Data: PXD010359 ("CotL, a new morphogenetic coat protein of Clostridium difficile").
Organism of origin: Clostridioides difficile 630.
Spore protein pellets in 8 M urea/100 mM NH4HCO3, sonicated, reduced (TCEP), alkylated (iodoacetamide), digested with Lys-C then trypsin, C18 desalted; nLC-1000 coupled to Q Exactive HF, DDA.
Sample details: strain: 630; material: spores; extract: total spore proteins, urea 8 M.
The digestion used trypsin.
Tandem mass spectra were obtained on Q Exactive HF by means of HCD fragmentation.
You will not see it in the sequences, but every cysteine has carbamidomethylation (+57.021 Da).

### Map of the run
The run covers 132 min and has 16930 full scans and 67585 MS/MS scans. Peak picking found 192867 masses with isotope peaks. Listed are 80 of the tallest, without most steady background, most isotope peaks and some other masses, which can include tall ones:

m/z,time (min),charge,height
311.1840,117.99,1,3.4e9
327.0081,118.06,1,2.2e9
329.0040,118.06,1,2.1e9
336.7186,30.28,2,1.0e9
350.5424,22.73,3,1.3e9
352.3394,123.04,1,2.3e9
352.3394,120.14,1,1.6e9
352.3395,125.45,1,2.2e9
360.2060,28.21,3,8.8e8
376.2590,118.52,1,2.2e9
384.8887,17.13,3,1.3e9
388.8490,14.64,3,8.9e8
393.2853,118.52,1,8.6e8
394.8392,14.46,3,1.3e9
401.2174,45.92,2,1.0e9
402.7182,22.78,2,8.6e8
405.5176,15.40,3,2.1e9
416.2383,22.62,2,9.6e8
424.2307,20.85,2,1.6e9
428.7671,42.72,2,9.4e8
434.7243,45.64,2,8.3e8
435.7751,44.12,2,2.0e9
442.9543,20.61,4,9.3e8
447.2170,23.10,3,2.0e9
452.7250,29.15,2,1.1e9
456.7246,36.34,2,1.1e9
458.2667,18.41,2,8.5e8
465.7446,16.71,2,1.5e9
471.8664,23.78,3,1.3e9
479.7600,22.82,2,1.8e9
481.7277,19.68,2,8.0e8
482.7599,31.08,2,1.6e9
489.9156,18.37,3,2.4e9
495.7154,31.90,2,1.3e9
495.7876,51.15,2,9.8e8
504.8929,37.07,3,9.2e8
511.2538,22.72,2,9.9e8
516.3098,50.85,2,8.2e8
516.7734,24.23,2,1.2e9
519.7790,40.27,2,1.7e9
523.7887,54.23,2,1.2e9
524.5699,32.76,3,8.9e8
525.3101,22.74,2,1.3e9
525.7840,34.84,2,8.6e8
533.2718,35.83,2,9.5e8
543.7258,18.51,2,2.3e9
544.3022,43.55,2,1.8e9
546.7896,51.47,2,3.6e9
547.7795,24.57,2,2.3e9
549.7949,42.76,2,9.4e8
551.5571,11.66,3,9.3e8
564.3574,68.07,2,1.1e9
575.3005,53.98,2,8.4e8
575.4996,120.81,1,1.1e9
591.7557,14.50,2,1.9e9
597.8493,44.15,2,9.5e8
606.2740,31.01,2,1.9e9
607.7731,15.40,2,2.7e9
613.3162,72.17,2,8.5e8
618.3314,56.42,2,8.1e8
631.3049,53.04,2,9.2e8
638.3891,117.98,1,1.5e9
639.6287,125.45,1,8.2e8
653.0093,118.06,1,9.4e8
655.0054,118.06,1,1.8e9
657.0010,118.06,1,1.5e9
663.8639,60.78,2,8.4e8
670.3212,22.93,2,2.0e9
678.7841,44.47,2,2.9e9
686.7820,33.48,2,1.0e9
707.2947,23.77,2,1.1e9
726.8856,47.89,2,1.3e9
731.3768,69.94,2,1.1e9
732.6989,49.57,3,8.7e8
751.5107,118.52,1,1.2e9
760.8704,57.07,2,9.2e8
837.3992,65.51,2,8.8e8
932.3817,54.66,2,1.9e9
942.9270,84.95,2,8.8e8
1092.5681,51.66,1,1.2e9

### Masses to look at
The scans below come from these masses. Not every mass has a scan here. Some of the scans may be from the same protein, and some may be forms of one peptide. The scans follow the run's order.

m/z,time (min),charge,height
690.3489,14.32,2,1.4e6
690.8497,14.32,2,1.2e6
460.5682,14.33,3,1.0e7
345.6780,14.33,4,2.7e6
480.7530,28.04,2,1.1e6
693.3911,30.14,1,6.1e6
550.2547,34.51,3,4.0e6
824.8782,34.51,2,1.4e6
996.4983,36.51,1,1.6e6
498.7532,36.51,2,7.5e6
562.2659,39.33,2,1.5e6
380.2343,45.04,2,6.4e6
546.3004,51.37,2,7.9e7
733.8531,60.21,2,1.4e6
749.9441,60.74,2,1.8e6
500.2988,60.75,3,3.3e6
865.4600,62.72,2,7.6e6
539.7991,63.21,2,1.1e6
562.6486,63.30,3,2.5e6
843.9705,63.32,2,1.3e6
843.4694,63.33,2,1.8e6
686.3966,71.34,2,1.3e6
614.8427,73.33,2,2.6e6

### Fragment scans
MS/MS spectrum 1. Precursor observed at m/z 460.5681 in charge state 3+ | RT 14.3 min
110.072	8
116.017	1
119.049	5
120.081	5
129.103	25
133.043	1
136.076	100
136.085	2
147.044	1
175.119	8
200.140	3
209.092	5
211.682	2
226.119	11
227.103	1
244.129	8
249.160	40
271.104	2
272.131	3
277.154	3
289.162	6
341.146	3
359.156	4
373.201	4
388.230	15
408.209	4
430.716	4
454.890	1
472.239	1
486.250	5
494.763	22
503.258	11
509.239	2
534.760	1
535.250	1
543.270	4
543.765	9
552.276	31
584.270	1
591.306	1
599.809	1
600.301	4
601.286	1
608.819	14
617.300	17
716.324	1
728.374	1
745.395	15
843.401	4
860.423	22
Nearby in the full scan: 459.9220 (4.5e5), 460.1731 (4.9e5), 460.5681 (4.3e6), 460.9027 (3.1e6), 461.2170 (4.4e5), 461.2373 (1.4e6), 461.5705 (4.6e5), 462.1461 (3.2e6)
Candidates, best first:
* YIDKDKNDVNR - 99%
Source protein: Nuclease SbcCD subunit C (sbcC, Q18AP3)
Ions assigned:
immonium Y	136.08
y1	175.12
DK internal	244.13
a2	249.16
b2	277.15
y2	289.16
DKD internal	359.16
y6²⁺	373.20
y3	388.23
y7²⁺	430.72
parent-NH3³⁺	454.89
IDKD internal	472.24
y8-NH3²⁺	486.25
y8²⁺	494.76
y4	503.26
y9-H2O²⁺	543.27
y9-NH3²⁺	543.77
y9²⁺	552.28
y10-H2O²⁺	599.81
y10-NH3²⁺	600.30
y10²⁺	608.82
y5	617.30
y6-NH3	728.37
y6	745.40
y7-NH3	843.40
y7	860.42

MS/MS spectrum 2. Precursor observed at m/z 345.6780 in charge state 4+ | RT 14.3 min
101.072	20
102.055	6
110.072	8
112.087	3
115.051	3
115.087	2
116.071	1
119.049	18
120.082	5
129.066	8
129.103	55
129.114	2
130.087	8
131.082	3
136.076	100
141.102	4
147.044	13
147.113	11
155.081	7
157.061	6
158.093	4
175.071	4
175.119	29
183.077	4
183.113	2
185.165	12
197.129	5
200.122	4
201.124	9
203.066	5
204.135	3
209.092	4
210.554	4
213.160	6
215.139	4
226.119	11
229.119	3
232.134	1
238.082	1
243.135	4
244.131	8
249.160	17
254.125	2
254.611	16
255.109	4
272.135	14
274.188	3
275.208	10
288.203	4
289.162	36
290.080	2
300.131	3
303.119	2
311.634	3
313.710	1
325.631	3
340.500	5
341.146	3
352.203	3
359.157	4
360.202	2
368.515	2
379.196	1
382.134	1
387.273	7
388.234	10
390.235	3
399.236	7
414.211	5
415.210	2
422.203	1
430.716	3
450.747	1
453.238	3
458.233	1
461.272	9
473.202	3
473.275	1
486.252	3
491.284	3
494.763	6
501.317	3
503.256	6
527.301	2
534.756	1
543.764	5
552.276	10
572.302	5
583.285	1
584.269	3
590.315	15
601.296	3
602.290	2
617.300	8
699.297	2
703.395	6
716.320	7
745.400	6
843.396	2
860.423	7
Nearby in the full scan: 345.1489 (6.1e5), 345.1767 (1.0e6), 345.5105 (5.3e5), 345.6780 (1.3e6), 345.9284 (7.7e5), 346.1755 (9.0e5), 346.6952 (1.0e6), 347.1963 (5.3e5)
The same neutral mass as scan 1, at another charge and at about the same time. Recurring here: scan 1's y3, y4, y5, y6, y7, y7²⁺, y8²⁺ and y9²⁺.
Candidates, best first:
* YIDKDKNDVNR - 99%
Source protein: Nuclease SbcCD subunit C (sbcC, Q18AP3)
Ions assigned:
immonium R-NH3	112.09
immonium R	129.11
immonium Y	136.08
y1-NH3	158.09
y1	175.12
a2	249.16
y2-NH3	272.14
y2	289.16
DKD internal	359.16
y9³⁺	368.52
y3	388.23
y7-NH3²⁺	422.20
y7²⁺	430.72
DKND internal	473.20
y8-NH3²⁺	486.25
y8²⁺	494.76
y4	503.26
y9-NH3²⁺	543.76
y9²⁺	552.28
y5	617.30
y6	745.40
y7-NH3	843.40
y7	860.42
Likely also present: GASDIEADKK, charge 3, m/z 345.18; its peaks: b2 129.07, y1 147.11, y2 275.21, y3 390.24, y4 461.27, y5 590.32, y6 703.40

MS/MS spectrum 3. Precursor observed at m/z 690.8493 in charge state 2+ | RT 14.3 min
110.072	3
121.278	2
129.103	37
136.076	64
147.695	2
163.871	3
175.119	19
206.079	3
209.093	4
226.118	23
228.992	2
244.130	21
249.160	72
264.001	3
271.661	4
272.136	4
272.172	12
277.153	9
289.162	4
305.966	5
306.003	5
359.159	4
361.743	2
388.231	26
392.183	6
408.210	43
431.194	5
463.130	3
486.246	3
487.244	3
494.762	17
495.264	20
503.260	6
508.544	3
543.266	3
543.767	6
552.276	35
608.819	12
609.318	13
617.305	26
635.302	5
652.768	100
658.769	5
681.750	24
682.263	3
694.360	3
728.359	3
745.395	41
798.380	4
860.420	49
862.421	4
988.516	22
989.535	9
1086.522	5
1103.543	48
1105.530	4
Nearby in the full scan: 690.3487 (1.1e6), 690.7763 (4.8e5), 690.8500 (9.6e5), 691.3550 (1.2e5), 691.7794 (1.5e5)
Candidates, best first:
* YIDKDKNDVNR picked at isotope +1 - 99%
Source protein: Nuclease SbcCD subunit C (sbcC, Q18AP3)
Ions assigned:
immonium Y	136.08
y1	175.12
DK internal	244.13
a2	249.16
y2-NH3	272.14
b2	277.15
y2	289.16
DKD internal	359.16
y3	388.23
b3	392.18
y8-NH3²⁺	486.25
y8²⁺	494.76
y8²⁺+i	495.26
y4	503.26
y9-H2O²⁺	543.27
y9-NH3²⁺	543.77
y9²⁺	552.28
y10²⁺	608.82
y10²⁺+i	609.32
y5	617.31
b5	635.30
y6	745.40
y7	860.42
y8	988.52
y9-NH3	1086.52
y9	1103.54

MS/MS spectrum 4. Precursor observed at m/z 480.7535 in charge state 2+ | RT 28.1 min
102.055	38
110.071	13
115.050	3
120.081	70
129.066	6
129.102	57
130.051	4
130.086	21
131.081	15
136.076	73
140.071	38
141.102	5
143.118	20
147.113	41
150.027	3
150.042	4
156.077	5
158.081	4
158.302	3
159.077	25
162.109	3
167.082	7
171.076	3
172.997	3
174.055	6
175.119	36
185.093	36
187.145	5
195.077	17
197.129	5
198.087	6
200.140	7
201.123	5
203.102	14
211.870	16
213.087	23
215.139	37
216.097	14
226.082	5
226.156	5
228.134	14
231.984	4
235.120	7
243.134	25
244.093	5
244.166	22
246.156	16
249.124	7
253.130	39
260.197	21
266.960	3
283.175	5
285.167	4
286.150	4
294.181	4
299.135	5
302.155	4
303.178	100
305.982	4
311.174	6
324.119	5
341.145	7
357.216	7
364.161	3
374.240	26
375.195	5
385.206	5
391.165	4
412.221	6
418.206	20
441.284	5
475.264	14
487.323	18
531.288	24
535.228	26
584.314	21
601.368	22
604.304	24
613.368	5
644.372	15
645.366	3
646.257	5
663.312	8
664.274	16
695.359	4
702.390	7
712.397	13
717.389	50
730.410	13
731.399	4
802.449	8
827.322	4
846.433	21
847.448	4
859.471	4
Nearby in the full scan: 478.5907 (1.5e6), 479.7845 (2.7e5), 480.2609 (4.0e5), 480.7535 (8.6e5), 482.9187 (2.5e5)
Candidates, best first:
* ETENINLK - 95%
Source protein: Nuclease SbcCD subunit C (sbcC, Q18AP3)
Ions assigned:
a1	102.06
y1-H2O	129.10
y1-NH3	130.09
y1	147.11
a2	203.10
b2-H2O	213.09
y4²⁺	244.17
y2	260.20
y3-NH3	357.22
y3	374.24
y4	487.32
y5	601.37
y6-H2O	712.40
y6	730.41
Likely also present: IEIEQTAR, charge 2, m/z 480.26; its peaks: y1 175.12, b2 243.13, y2 246.16, y4 475.26, y5 604.30, y6 717.39, y7 846.43

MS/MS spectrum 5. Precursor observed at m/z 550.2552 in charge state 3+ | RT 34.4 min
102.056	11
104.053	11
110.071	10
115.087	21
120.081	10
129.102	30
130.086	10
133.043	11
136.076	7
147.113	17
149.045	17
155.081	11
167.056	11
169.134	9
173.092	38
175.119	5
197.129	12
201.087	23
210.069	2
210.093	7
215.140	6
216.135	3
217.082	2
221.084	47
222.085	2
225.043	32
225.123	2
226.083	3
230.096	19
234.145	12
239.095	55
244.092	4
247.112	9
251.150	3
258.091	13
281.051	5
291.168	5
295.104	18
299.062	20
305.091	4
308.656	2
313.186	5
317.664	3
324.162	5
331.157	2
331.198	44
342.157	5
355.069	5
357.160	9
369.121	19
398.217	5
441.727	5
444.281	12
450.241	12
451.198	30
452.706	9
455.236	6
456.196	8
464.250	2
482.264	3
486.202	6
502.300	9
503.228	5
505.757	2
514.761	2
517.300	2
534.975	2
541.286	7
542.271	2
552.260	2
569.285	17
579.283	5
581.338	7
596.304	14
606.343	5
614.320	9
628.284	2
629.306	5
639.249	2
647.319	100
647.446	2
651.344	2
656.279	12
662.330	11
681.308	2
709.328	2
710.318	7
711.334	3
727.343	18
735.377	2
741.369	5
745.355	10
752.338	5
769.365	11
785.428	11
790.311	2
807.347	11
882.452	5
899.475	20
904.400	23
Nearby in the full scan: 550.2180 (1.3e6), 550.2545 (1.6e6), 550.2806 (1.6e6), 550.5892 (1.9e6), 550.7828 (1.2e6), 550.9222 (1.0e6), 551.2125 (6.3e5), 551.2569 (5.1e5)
Candidates, best first:
* ELKENMPCPVCGSK - 99%
Source protein: Nuclease SbcCD subunit C (sbcC, Q18AP3)
Ions assigned:
a1	102.06
immonium M	104.05
y1-H2O	129.10
y1-NH3	130.09
immonium C(cam)	133.04
y1	147.11
a2	215.14
y2-H2O	216.14
b2-H2O	225.12
y2	234.15
y3	291.17
CGS internal	305.09
y6²⁺	324.16
CPV internal	357.16
y4	451.20
y8²⁺	452.71
b4-H2O	482.26
KENM internal	503.23
b5-H2O	596.30
b5	614.32
y6-H2O	629.31
y6	647.32
b6-H2O	727.34
b6	745.36
y7-NH3	790.31
y7	807.35
y8	904.40
Likely also present: AENGFHLPSK, charge 2, m/z 550.28; its peaks: b2 201.09, y3 331.20, y4 444.28, y5 581.34, b6 656.28, b7 769.37, y7 785.43, y8 899.48

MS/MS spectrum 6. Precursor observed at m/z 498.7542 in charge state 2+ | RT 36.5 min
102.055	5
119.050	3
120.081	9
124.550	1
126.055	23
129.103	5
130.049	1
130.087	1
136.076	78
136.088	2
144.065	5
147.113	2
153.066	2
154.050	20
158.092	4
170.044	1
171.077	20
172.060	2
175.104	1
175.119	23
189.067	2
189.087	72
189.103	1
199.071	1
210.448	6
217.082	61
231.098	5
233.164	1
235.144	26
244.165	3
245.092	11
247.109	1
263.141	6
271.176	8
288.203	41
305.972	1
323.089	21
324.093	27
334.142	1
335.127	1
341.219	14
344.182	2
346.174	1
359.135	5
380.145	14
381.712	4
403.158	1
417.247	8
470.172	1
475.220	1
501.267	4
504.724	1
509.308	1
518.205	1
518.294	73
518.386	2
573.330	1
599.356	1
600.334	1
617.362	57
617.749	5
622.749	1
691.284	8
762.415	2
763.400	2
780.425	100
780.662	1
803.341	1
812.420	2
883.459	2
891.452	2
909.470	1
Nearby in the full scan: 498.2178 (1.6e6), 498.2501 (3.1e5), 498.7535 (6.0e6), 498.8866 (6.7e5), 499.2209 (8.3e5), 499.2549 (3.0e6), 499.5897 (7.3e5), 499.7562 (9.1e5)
Candidates, best first:
* SEYVTELR - 99%
Source protein: Nuclease SbcCD subunit C (sbcC, Q18AP3)
Ions assigned:
immonium E	102.06
immonium Y	136.08
y1-NH3	158.09
y1	175.12
a2	189.09
b2-H2O	199.07
b2	217.08
TE internal	231.10
YV-CO internal	235.14
YV internal	263.14
y2-NH3	271.18
y2	288.20
TEL internal	344.18
b3	380.15
y6-H2O²⁺	381.71
y3	417.25
y4-NH3	501.27
y4	518.29
y5-H2O	599.36
y5-NH3	600.33
y5	617.36
y6-H2O	762.42
y6-NH3	763.40
y6	780.43
y7-H2O	891.45
y7	909.47

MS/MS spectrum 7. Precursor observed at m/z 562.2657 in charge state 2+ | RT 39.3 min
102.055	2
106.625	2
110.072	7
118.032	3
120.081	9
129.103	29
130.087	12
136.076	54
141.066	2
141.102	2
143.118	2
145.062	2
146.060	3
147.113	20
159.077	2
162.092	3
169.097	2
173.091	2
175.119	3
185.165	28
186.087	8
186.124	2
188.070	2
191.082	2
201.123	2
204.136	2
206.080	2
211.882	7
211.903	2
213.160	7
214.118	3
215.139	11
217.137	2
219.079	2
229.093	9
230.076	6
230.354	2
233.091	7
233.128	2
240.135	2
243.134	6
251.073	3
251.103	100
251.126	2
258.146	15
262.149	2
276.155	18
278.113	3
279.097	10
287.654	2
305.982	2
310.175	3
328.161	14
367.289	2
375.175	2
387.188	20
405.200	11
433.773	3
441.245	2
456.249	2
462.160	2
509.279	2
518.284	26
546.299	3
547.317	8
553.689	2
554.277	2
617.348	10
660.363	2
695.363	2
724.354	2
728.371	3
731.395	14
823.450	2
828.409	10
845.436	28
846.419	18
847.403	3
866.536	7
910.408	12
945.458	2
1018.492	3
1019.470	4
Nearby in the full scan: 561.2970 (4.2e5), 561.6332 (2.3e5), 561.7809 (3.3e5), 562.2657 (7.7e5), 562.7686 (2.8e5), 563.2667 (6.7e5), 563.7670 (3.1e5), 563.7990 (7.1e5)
Candidates, best first:
* DYNNVLEEK - 99%
Source protein: Nuclease SbcCD subunit C (sbcC, Q18AP3)
Ions assigned:
immonium E	102.06
y1-H2O	129.10
y1-NH3	130.09
immonium Y	136.08
y1	147.11
VL-CO internal	185.17
NV-CO internal	186.12
VL internal	213.16
NV internal	214.12
LE-CO internal	215.14
NN internal	229.09
LE internal	243.13
a2	251.10
y2-H2O	258.15
y2	276.16
YN internal	278.11
b2	279.10
NNV internal	328.16
y3-H2O	387.19
y3	405.20
NNVL internal	441.25
NVLE internal	456.25
y4	518.28
y5	617.35
y6	731.40
y7-NH3	828.41
y7	845.44

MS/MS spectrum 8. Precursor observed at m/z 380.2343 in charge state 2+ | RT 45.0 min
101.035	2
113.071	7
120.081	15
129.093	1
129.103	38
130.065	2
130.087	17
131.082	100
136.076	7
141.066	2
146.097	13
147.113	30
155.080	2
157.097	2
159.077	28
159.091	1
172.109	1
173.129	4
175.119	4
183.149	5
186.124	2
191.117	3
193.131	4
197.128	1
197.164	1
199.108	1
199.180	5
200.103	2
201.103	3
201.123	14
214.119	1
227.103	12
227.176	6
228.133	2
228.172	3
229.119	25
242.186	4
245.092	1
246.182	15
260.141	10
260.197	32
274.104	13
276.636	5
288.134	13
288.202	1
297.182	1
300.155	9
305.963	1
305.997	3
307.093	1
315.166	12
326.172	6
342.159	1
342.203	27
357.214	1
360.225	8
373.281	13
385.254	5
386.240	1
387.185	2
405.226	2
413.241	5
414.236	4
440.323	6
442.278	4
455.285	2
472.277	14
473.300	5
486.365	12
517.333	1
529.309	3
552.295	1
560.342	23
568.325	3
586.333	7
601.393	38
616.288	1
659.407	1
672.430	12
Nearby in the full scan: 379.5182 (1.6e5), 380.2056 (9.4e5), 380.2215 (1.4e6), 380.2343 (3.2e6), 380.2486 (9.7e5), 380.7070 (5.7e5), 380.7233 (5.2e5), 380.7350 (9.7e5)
Candidates, best first:
* SADLLLK - 80%
* SADIIIK - 15%
Source protein: Nuclease SbcCD subunit C (sbcC, Q18AP3)
Ions assigned under the best match:
y1-H2O	129.10
y1-NH3	130.09
a2	131.08
b2-H2O	141.07
y1	147.11
b2	159.08
LL-CO internal	199.18
DL-CO internal	201.12
LL internal	227.18
DL internal	229.12
y2-H2O	242.19
y2	260.20
b3	274.10
ADL internal	300.16
DLL internal	342.20
y3	373.28
b4	387.19
ADLL internal	413.24
DLLL internal	455.29
y4	486.37
y5	601.39
y6	672.43

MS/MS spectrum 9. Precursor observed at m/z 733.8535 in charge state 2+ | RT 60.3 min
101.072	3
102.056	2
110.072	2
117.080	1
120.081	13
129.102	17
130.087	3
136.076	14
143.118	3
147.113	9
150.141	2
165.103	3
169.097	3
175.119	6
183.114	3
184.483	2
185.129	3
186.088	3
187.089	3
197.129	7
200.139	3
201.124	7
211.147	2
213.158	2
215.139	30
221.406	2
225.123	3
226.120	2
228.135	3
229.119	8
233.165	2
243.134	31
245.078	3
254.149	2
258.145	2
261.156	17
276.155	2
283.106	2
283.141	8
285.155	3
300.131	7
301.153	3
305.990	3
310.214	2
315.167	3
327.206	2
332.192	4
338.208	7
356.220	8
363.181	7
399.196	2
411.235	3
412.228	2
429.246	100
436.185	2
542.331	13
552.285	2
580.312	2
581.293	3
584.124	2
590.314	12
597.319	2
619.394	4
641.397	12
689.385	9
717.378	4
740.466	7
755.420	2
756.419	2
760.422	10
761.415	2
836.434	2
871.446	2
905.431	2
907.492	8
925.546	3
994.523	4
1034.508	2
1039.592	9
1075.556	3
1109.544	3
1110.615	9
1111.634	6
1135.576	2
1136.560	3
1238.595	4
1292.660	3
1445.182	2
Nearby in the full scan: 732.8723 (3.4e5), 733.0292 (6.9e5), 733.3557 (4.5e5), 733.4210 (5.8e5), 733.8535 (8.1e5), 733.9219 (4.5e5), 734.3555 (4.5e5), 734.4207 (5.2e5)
Candidates, best first:
* IDEDSFAVSNLEK - 99%
Source protein: Nuclease SbcCD subunit C (sbcC, Q18AP3)
Ions assigned:
immonium E	102.06
immonium F	120.08
y1-H2O	129.10
y1-NH3	130.09
y1	147.11
a2	201.12
b2	229.12
y2-H2O	258.15
y2	276.16
y5	590.31
y6	689.39
y7	760.42
y8	907.49
y9	994.52
y10	1109.54
y11	1238.60
Likely also present: ELIANGQVVIPANK, charge 2, m/z 733.42; its peaks: b2 243.13, y2 261.16, y3 332.19, b3 356.22, y4 429.25, y5 542.33, y6 641.40, y7 740.47, y9 925.55, y10 1039.59

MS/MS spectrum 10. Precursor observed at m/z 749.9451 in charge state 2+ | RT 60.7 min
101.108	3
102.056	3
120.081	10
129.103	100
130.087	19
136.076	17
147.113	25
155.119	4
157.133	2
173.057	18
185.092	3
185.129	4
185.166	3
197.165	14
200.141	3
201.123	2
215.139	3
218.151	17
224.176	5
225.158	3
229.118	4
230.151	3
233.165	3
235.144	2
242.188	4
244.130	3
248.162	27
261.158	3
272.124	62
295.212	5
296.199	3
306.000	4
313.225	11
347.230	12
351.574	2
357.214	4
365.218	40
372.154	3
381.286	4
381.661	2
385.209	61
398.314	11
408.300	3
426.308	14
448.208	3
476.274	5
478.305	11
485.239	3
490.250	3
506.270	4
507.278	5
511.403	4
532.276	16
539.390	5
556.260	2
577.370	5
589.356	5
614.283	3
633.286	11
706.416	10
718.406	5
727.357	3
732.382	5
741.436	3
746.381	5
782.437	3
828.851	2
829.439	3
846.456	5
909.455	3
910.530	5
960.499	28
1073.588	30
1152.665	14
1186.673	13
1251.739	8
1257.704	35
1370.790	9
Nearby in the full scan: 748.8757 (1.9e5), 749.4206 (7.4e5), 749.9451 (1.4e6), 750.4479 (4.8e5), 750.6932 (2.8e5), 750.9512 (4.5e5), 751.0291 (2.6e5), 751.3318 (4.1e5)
Candidates, best first:
* KLAILNQELEVTK - 99%
Source protein: Nuclease SbcCD subunit C (sbcC, Q18AP3)
Ions assigned:
a1	101.11
immonium E	102.06
y1-H2O	129.10
y1-NH3	130.09
y1	147.11
b2-H2O	224.18
b2-NH3	225.16
y2-H2O	230.15
b2	242.19
y2	248.16
b3-H2O	295.21
b3-NH3	296.20
b3	313.23
y3	347.23
NQE internal	372.15
a4	398.31
b4-H2O	408.30
b4	426.31
y4	476.27
LNQE internal	485.24
b5	539.39
y5	589.36
y6	718.41
parent-NH3²⁺	741.44
y7-NH3	829.44
y7	846.46
b8	910.53
y8	960.50
y9	1073.59
b10	1152.67
y10	1186.67
b11	1251.74
y11	1257.70
y12	1370.79

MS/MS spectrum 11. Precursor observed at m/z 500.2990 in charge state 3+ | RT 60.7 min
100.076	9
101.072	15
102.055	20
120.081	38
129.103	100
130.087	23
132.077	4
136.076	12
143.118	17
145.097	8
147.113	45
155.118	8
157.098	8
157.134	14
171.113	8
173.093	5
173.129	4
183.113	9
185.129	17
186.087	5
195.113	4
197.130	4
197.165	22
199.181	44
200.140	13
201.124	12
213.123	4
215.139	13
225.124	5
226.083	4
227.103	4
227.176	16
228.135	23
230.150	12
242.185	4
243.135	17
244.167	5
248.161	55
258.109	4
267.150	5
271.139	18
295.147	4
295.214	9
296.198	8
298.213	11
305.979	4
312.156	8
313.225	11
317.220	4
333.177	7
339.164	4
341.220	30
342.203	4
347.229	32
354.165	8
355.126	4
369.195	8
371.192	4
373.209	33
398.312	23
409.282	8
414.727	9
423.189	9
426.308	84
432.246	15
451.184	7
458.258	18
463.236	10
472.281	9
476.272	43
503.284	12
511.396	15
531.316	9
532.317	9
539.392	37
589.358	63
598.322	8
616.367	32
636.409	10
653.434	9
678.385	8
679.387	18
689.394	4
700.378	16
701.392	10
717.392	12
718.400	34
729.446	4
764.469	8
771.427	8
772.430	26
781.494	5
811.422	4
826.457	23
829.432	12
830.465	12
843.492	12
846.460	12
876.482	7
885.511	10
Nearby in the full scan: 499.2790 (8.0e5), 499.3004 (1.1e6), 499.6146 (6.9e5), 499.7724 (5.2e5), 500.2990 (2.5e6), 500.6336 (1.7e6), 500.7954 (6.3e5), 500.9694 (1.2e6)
Same neutral mass as scan 10, in a different charge state and at about the same time. Recurring here: scan 10's b5, y1, y2, y3, y4, y5, y6 and y7.
Candidates, best first:
* KLAILNQELEVTK - 99%
Source protein: Nuclease SbcCD subunit C (sbcC, Q18AP3)
Ions assigned:
immonium Q	101.07
immonium E	102.06
y1-H2O	129.10
y1-NH3	130.09
y1	147.11
y2-H2O	230.15
b2	242.19
y2	248.16
b3-H2O	295.21
b3-NH3	296.20
b3	313.23
ILN internal	341.22
LEV internal	342.20
y3	347.23
QEL internal	371.19
a4	398.31
b4-NH3	409.28
y7-H2O²⁺	414.73
b4	426.31
y4-H2O	458.26
y4	476.27
a5	511.40
b5	539.39
y5	589.36
b6-NH3	636.41
b6	653.43
y6	718.40
b7-NH3	764.47
b7	781.49
y7-NH3	829.43
y7	846.46
Likely also present: ILALDVPEK, charge 2, m/z 499.30; its peaks: b2 227.18, b3 298.21, y3 373.21, y4 472.28, y7 771.43

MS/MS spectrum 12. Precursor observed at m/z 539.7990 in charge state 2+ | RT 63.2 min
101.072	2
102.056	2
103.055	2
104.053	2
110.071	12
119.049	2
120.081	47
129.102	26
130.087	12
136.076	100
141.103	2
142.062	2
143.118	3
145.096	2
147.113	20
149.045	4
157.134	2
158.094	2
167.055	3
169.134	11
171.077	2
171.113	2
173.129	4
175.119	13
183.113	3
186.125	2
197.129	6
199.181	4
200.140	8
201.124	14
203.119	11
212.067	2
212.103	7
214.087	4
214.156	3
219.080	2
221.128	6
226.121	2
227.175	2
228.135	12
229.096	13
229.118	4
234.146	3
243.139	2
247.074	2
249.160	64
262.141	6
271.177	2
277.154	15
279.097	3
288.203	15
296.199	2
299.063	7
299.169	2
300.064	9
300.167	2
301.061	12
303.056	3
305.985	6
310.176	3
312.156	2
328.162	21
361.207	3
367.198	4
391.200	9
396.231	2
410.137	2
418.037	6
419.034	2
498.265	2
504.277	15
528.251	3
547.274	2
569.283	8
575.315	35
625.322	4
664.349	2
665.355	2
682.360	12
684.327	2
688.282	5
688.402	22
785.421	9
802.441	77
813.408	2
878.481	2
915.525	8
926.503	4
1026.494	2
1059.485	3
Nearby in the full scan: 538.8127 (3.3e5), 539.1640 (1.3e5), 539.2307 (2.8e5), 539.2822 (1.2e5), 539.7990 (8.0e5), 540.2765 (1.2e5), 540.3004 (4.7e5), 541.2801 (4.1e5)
Candidates, best first:
* YLNLASELR - 99%
Source protein: Nuclease SbcCD subunit C (sbcC, Q18AP3)
Ions assigned:
immonium E	102.06
immonium Y	136.08
y1-NH3	158.09
y1	175.12
LN-CO internal	200.14
LN internal	228.14
a2	249.16
y2-NH3	271.18
b2	277.15
y2	288.20
NLA internal	299.17
b3	391.20
b4	504.28
b5	575.32
y6	688.40
y7-NH3	785.42
y7	802.44
y8	915.53

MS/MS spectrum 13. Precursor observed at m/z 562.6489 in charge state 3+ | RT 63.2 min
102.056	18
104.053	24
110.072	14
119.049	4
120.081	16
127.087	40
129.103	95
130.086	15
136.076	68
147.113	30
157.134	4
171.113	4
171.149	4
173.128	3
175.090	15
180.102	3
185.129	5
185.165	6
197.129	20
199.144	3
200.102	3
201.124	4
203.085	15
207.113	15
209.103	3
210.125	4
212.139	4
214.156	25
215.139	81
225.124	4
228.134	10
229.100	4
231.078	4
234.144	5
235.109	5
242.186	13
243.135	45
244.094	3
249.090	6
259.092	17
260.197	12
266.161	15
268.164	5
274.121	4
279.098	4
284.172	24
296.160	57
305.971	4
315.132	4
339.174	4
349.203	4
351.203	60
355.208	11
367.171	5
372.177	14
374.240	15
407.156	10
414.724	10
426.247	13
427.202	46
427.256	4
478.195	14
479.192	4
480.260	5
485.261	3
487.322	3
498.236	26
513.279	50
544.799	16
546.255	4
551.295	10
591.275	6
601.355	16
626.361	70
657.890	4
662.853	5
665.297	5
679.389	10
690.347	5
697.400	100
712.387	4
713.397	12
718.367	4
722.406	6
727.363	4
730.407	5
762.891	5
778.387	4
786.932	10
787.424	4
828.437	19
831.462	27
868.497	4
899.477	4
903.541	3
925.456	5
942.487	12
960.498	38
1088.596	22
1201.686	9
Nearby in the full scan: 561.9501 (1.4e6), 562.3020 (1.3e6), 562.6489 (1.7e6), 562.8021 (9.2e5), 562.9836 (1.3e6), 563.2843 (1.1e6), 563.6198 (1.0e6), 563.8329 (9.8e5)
Compared with scan 4, the neutral mass is about 725.43 Da heavier. Recurring here: scan 4's y1, y2, y3, y4, y5 and y6.
Candidates, best first:
* LEEILKETENINLK - 99%
Source protein: Nuclease SbcCD subunit C (sbcC, Q18AP3)
Ions assigned:
immonium E	102.06
y1-H2O	129.10
y1-NH3	130.09
y1	147.11
a2	215.14
b2-H2O	225.12
y2-H2O	242.19
b2	243.14
y2	260.20
b6-NH3²⁺	355.21
b3	372.18
y3	374.24
b4	485.26
y4	487.32
y9²⁺	544.80
y5	601.36
y11²⁺	657.89
y6-H2O	712.39
y6-NH3	713.40
y12²⁺	722.41
y6	730.41
y13²⁺	786.93
y7	831.46
y8-H2O	942.49
y8	960.50
y9	1088.60
y10	1201.69

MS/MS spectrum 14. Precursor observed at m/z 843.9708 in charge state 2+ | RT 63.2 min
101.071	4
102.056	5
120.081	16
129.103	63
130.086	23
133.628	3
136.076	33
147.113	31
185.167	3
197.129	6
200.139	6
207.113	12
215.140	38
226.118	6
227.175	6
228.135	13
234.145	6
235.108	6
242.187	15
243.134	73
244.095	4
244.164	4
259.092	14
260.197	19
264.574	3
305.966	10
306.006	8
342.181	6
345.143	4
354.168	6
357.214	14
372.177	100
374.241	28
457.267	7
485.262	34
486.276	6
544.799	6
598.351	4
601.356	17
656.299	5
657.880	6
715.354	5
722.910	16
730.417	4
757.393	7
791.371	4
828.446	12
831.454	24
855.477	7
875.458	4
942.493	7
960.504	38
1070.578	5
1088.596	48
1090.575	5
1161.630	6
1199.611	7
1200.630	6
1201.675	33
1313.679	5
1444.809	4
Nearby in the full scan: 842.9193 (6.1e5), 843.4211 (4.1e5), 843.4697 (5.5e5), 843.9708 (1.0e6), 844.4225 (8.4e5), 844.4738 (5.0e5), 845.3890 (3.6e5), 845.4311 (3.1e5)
Candidates, best first:
* LEEILKETENINLK picked at isotope +1 - 99%
Source protein: Nuclease SbcCD subunit C (sbcC, Q18AP3)
Ions assigned:
immonium E	102.06
y1-H2O	129.10
y1-NH3	130.09
y1	147.11
NI-CO internal	200.14
a2	215.14
IL internal	227.18
NI internal	228.14
y2-H2O	242.19
b2	243.13
EN internal	244.10
EE internal	259.09
y2	260.20
TEN internal	345.14
b3-H2O	354.17
y3-NH3	357.21
b3	372.18
y3	374.24
a4	457.27
b4	485.26
y9²⁺	544.80
b5	598.35
y5	601.36
y11²⁺	657.88
y6	730.42
y7	831.45
b7	855.48
y8-H2O	942.49
y8	960.50
y9-H2O	1070.58
y9	1088.60
b10	1199.61
y10	1201.68

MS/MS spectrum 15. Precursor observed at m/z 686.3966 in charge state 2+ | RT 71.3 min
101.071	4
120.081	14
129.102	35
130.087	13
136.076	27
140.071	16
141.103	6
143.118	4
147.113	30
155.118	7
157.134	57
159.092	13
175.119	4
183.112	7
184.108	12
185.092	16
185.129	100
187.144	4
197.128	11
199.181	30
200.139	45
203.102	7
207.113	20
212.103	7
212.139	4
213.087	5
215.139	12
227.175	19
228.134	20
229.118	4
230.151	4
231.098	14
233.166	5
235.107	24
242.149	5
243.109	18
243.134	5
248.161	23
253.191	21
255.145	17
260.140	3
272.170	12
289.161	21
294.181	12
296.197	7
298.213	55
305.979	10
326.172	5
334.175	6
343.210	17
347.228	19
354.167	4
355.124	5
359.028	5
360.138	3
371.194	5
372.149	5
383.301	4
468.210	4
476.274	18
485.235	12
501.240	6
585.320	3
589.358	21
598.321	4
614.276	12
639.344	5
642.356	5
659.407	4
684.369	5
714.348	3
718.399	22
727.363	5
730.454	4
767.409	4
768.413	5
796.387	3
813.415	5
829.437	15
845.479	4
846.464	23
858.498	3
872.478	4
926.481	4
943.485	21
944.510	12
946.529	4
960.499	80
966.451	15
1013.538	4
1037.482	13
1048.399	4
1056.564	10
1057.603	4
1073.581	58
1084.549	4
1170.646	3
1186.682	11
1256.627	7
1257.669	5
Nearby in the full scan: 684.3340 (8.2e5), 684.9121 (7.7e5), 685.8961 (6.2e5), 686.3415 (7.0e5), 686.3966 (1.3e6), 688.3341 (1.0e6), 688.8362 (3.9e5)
Candidates, best first:
* LAILNQELEVTK picked at isotope +1 - 99%
Source protein: Nuclease SbcCD subunit C (sbcC, Q18AP3)
Ions assigned:
immonium Q	101.07
y1-H2O	129.10
y1-NH3	130.09
y1	147.11
a2	157.13
b2	185.13
IL-CO internal	199.18
LN-CO internal	200.14
EL-CO internal	215.14
IL internal	227.18
LN internal	228.13
EV internal	229.12
y2-H2O	230.15
NQ internal	243.11
EL internal	243.13
y2	248.16
b3	298.21
y3	347.23
QEL internal	371.19
NQE internal	372.15
y4	476.27
LNQE internal	485.24
y10-NH3²⁺	585.32
y5	589.36
y6	718.40
y7-NH3	829.44
y7	846.46
y8-NH3	943.49
y8	960.50
y9-NH3	1056.56
y9	1073.58
y10	1186.68

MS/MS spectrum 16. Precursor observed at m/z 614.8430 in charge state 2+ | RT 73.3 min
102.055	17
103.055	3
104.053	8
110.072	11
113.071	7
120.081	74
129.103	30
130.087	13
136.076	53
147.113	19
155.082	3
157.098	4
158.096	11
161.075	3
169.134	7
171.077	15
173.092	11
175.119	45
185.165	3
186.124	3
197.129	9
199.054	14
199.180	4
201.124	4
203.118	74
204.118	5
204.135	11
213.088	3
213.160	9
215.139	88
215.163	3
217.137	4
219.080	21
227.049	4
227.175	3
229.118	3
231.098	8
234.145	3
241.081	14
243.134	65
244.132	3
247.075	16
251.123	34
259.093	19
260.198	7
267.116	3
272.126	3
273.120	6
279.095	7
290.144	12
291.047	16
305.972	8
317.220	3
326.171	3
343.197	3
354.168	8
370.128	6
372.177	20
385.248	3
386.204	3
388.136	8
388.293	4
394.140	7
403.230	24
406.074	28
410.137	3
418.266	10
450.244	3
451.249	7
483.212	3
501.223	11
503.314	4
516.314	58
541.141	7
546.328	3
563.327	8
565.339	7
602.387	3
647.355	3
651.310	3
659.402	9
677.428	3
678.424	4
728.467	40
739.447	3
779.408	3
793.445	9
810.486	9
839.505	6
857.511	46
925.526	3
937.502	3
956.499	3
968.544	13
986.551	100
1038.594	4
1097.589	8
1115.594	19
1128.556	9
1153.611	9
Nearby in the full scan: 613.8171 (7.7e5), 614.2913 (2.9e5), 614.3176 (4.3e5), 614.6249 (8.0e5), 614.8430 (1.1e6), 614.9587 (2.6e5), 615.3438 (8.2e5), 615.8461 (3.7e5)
Candidates, best first:
* LEEELVLLDR - 99%
Source protein: Nuclease SbcCD subunit C (sbcC, Q18AP3)
Ions assigned:
immonium E	102.06
y1	175.12
LV-CO internal	185.17
LL-CO internal	199.18
LD-CO internal	201.12
LV internal	213.16
a2	215.14
LL internal	227.18
LD internal	229.12
EE-CO internal	231.10
EE-H2O internal	241.08
b2	243.13
EE internal	259.09
y2-NH3	273.12
y2	290.14
b3-H2O	354.17
b3	372.18
y3-NH3	386.20
EEE internal	388.14
y3	403.23
b4-H2O	483.21
b4	501.22
y4	516.31
y6	728.47
y7-H2O	839.51
y7	857.51
y8-H2O	968.54
y8	986.55
y9-H2O	1097.59
y9	1115.59
Likely also present: FMDMYDLDAHVDKIK, charge 3, m/z 614.29; its peaks: y1 147.11, y2 260.20, y3 388.29, b3 394.14, y5 602.39, y6 739.45, y7 810.49, y9 1038.59

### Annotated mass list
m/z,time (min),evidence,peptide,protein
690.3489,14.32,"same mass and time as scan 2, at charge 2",YIDKDKNDVNR,sbcC
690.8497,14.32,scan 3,YIDKDKNDVNR picked at isotope +1,sbcC
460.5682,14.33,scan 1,YIDKDKNDVNR,sbcC
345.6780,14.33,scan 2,YIDKDKNDVNR,sbcC
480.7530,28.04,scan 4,ETENINLK,sbcC
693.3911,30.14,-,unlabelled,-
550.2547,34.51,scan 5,ELKENMPCPVCGSK,sbcC
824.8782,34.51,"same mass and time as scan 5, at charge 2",ELKENMPCPVCGSK,sbcC
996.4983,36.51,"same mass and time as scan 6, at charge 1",SEYVTELR,sbcC
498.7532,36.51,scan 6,SEYVTELR,sbcC
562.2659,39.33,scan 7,DYNNVLEEK,sbcC
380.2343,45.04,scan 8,SADLLLK (I or L uncertain),sbcC
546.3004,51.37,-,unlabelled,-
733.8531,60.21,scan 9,IDEDSFAVSNLEK,sbcC
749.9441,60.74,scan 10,KLAILNQELEVTK,sbcC
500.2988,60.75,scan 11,KLAILNQELEVTK,sbcC
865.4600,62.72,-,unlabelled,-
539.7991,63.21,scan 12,YLNLASELR,sbcC
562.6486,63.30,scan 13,LEEILKETENINLK,sbcC
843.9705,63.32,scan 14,LEEILKETENINLK picked at isotope +1,sbcC
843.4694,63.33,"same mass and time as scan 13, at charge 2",LEEILKETENINLK,sbcC
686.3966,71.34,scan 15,LAILNQELEVTK picked at isotope +1,sbcC
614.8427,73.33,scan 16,LEEELVLLDR,sbcC

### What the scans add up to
- Scans 1, 2, 3, 4, 5, 6, 7, 8, 9, 10, 11, 12, 13, 14, 15 and 16: 12 peptides of Nuclease SbcCD subunit C (sbcC, Q18AP3). These scans cover residues 302-327, 357-366, 432-440, 447-460, 463-473, 493-507, 567-575 and 577-590 of its 1175 residues.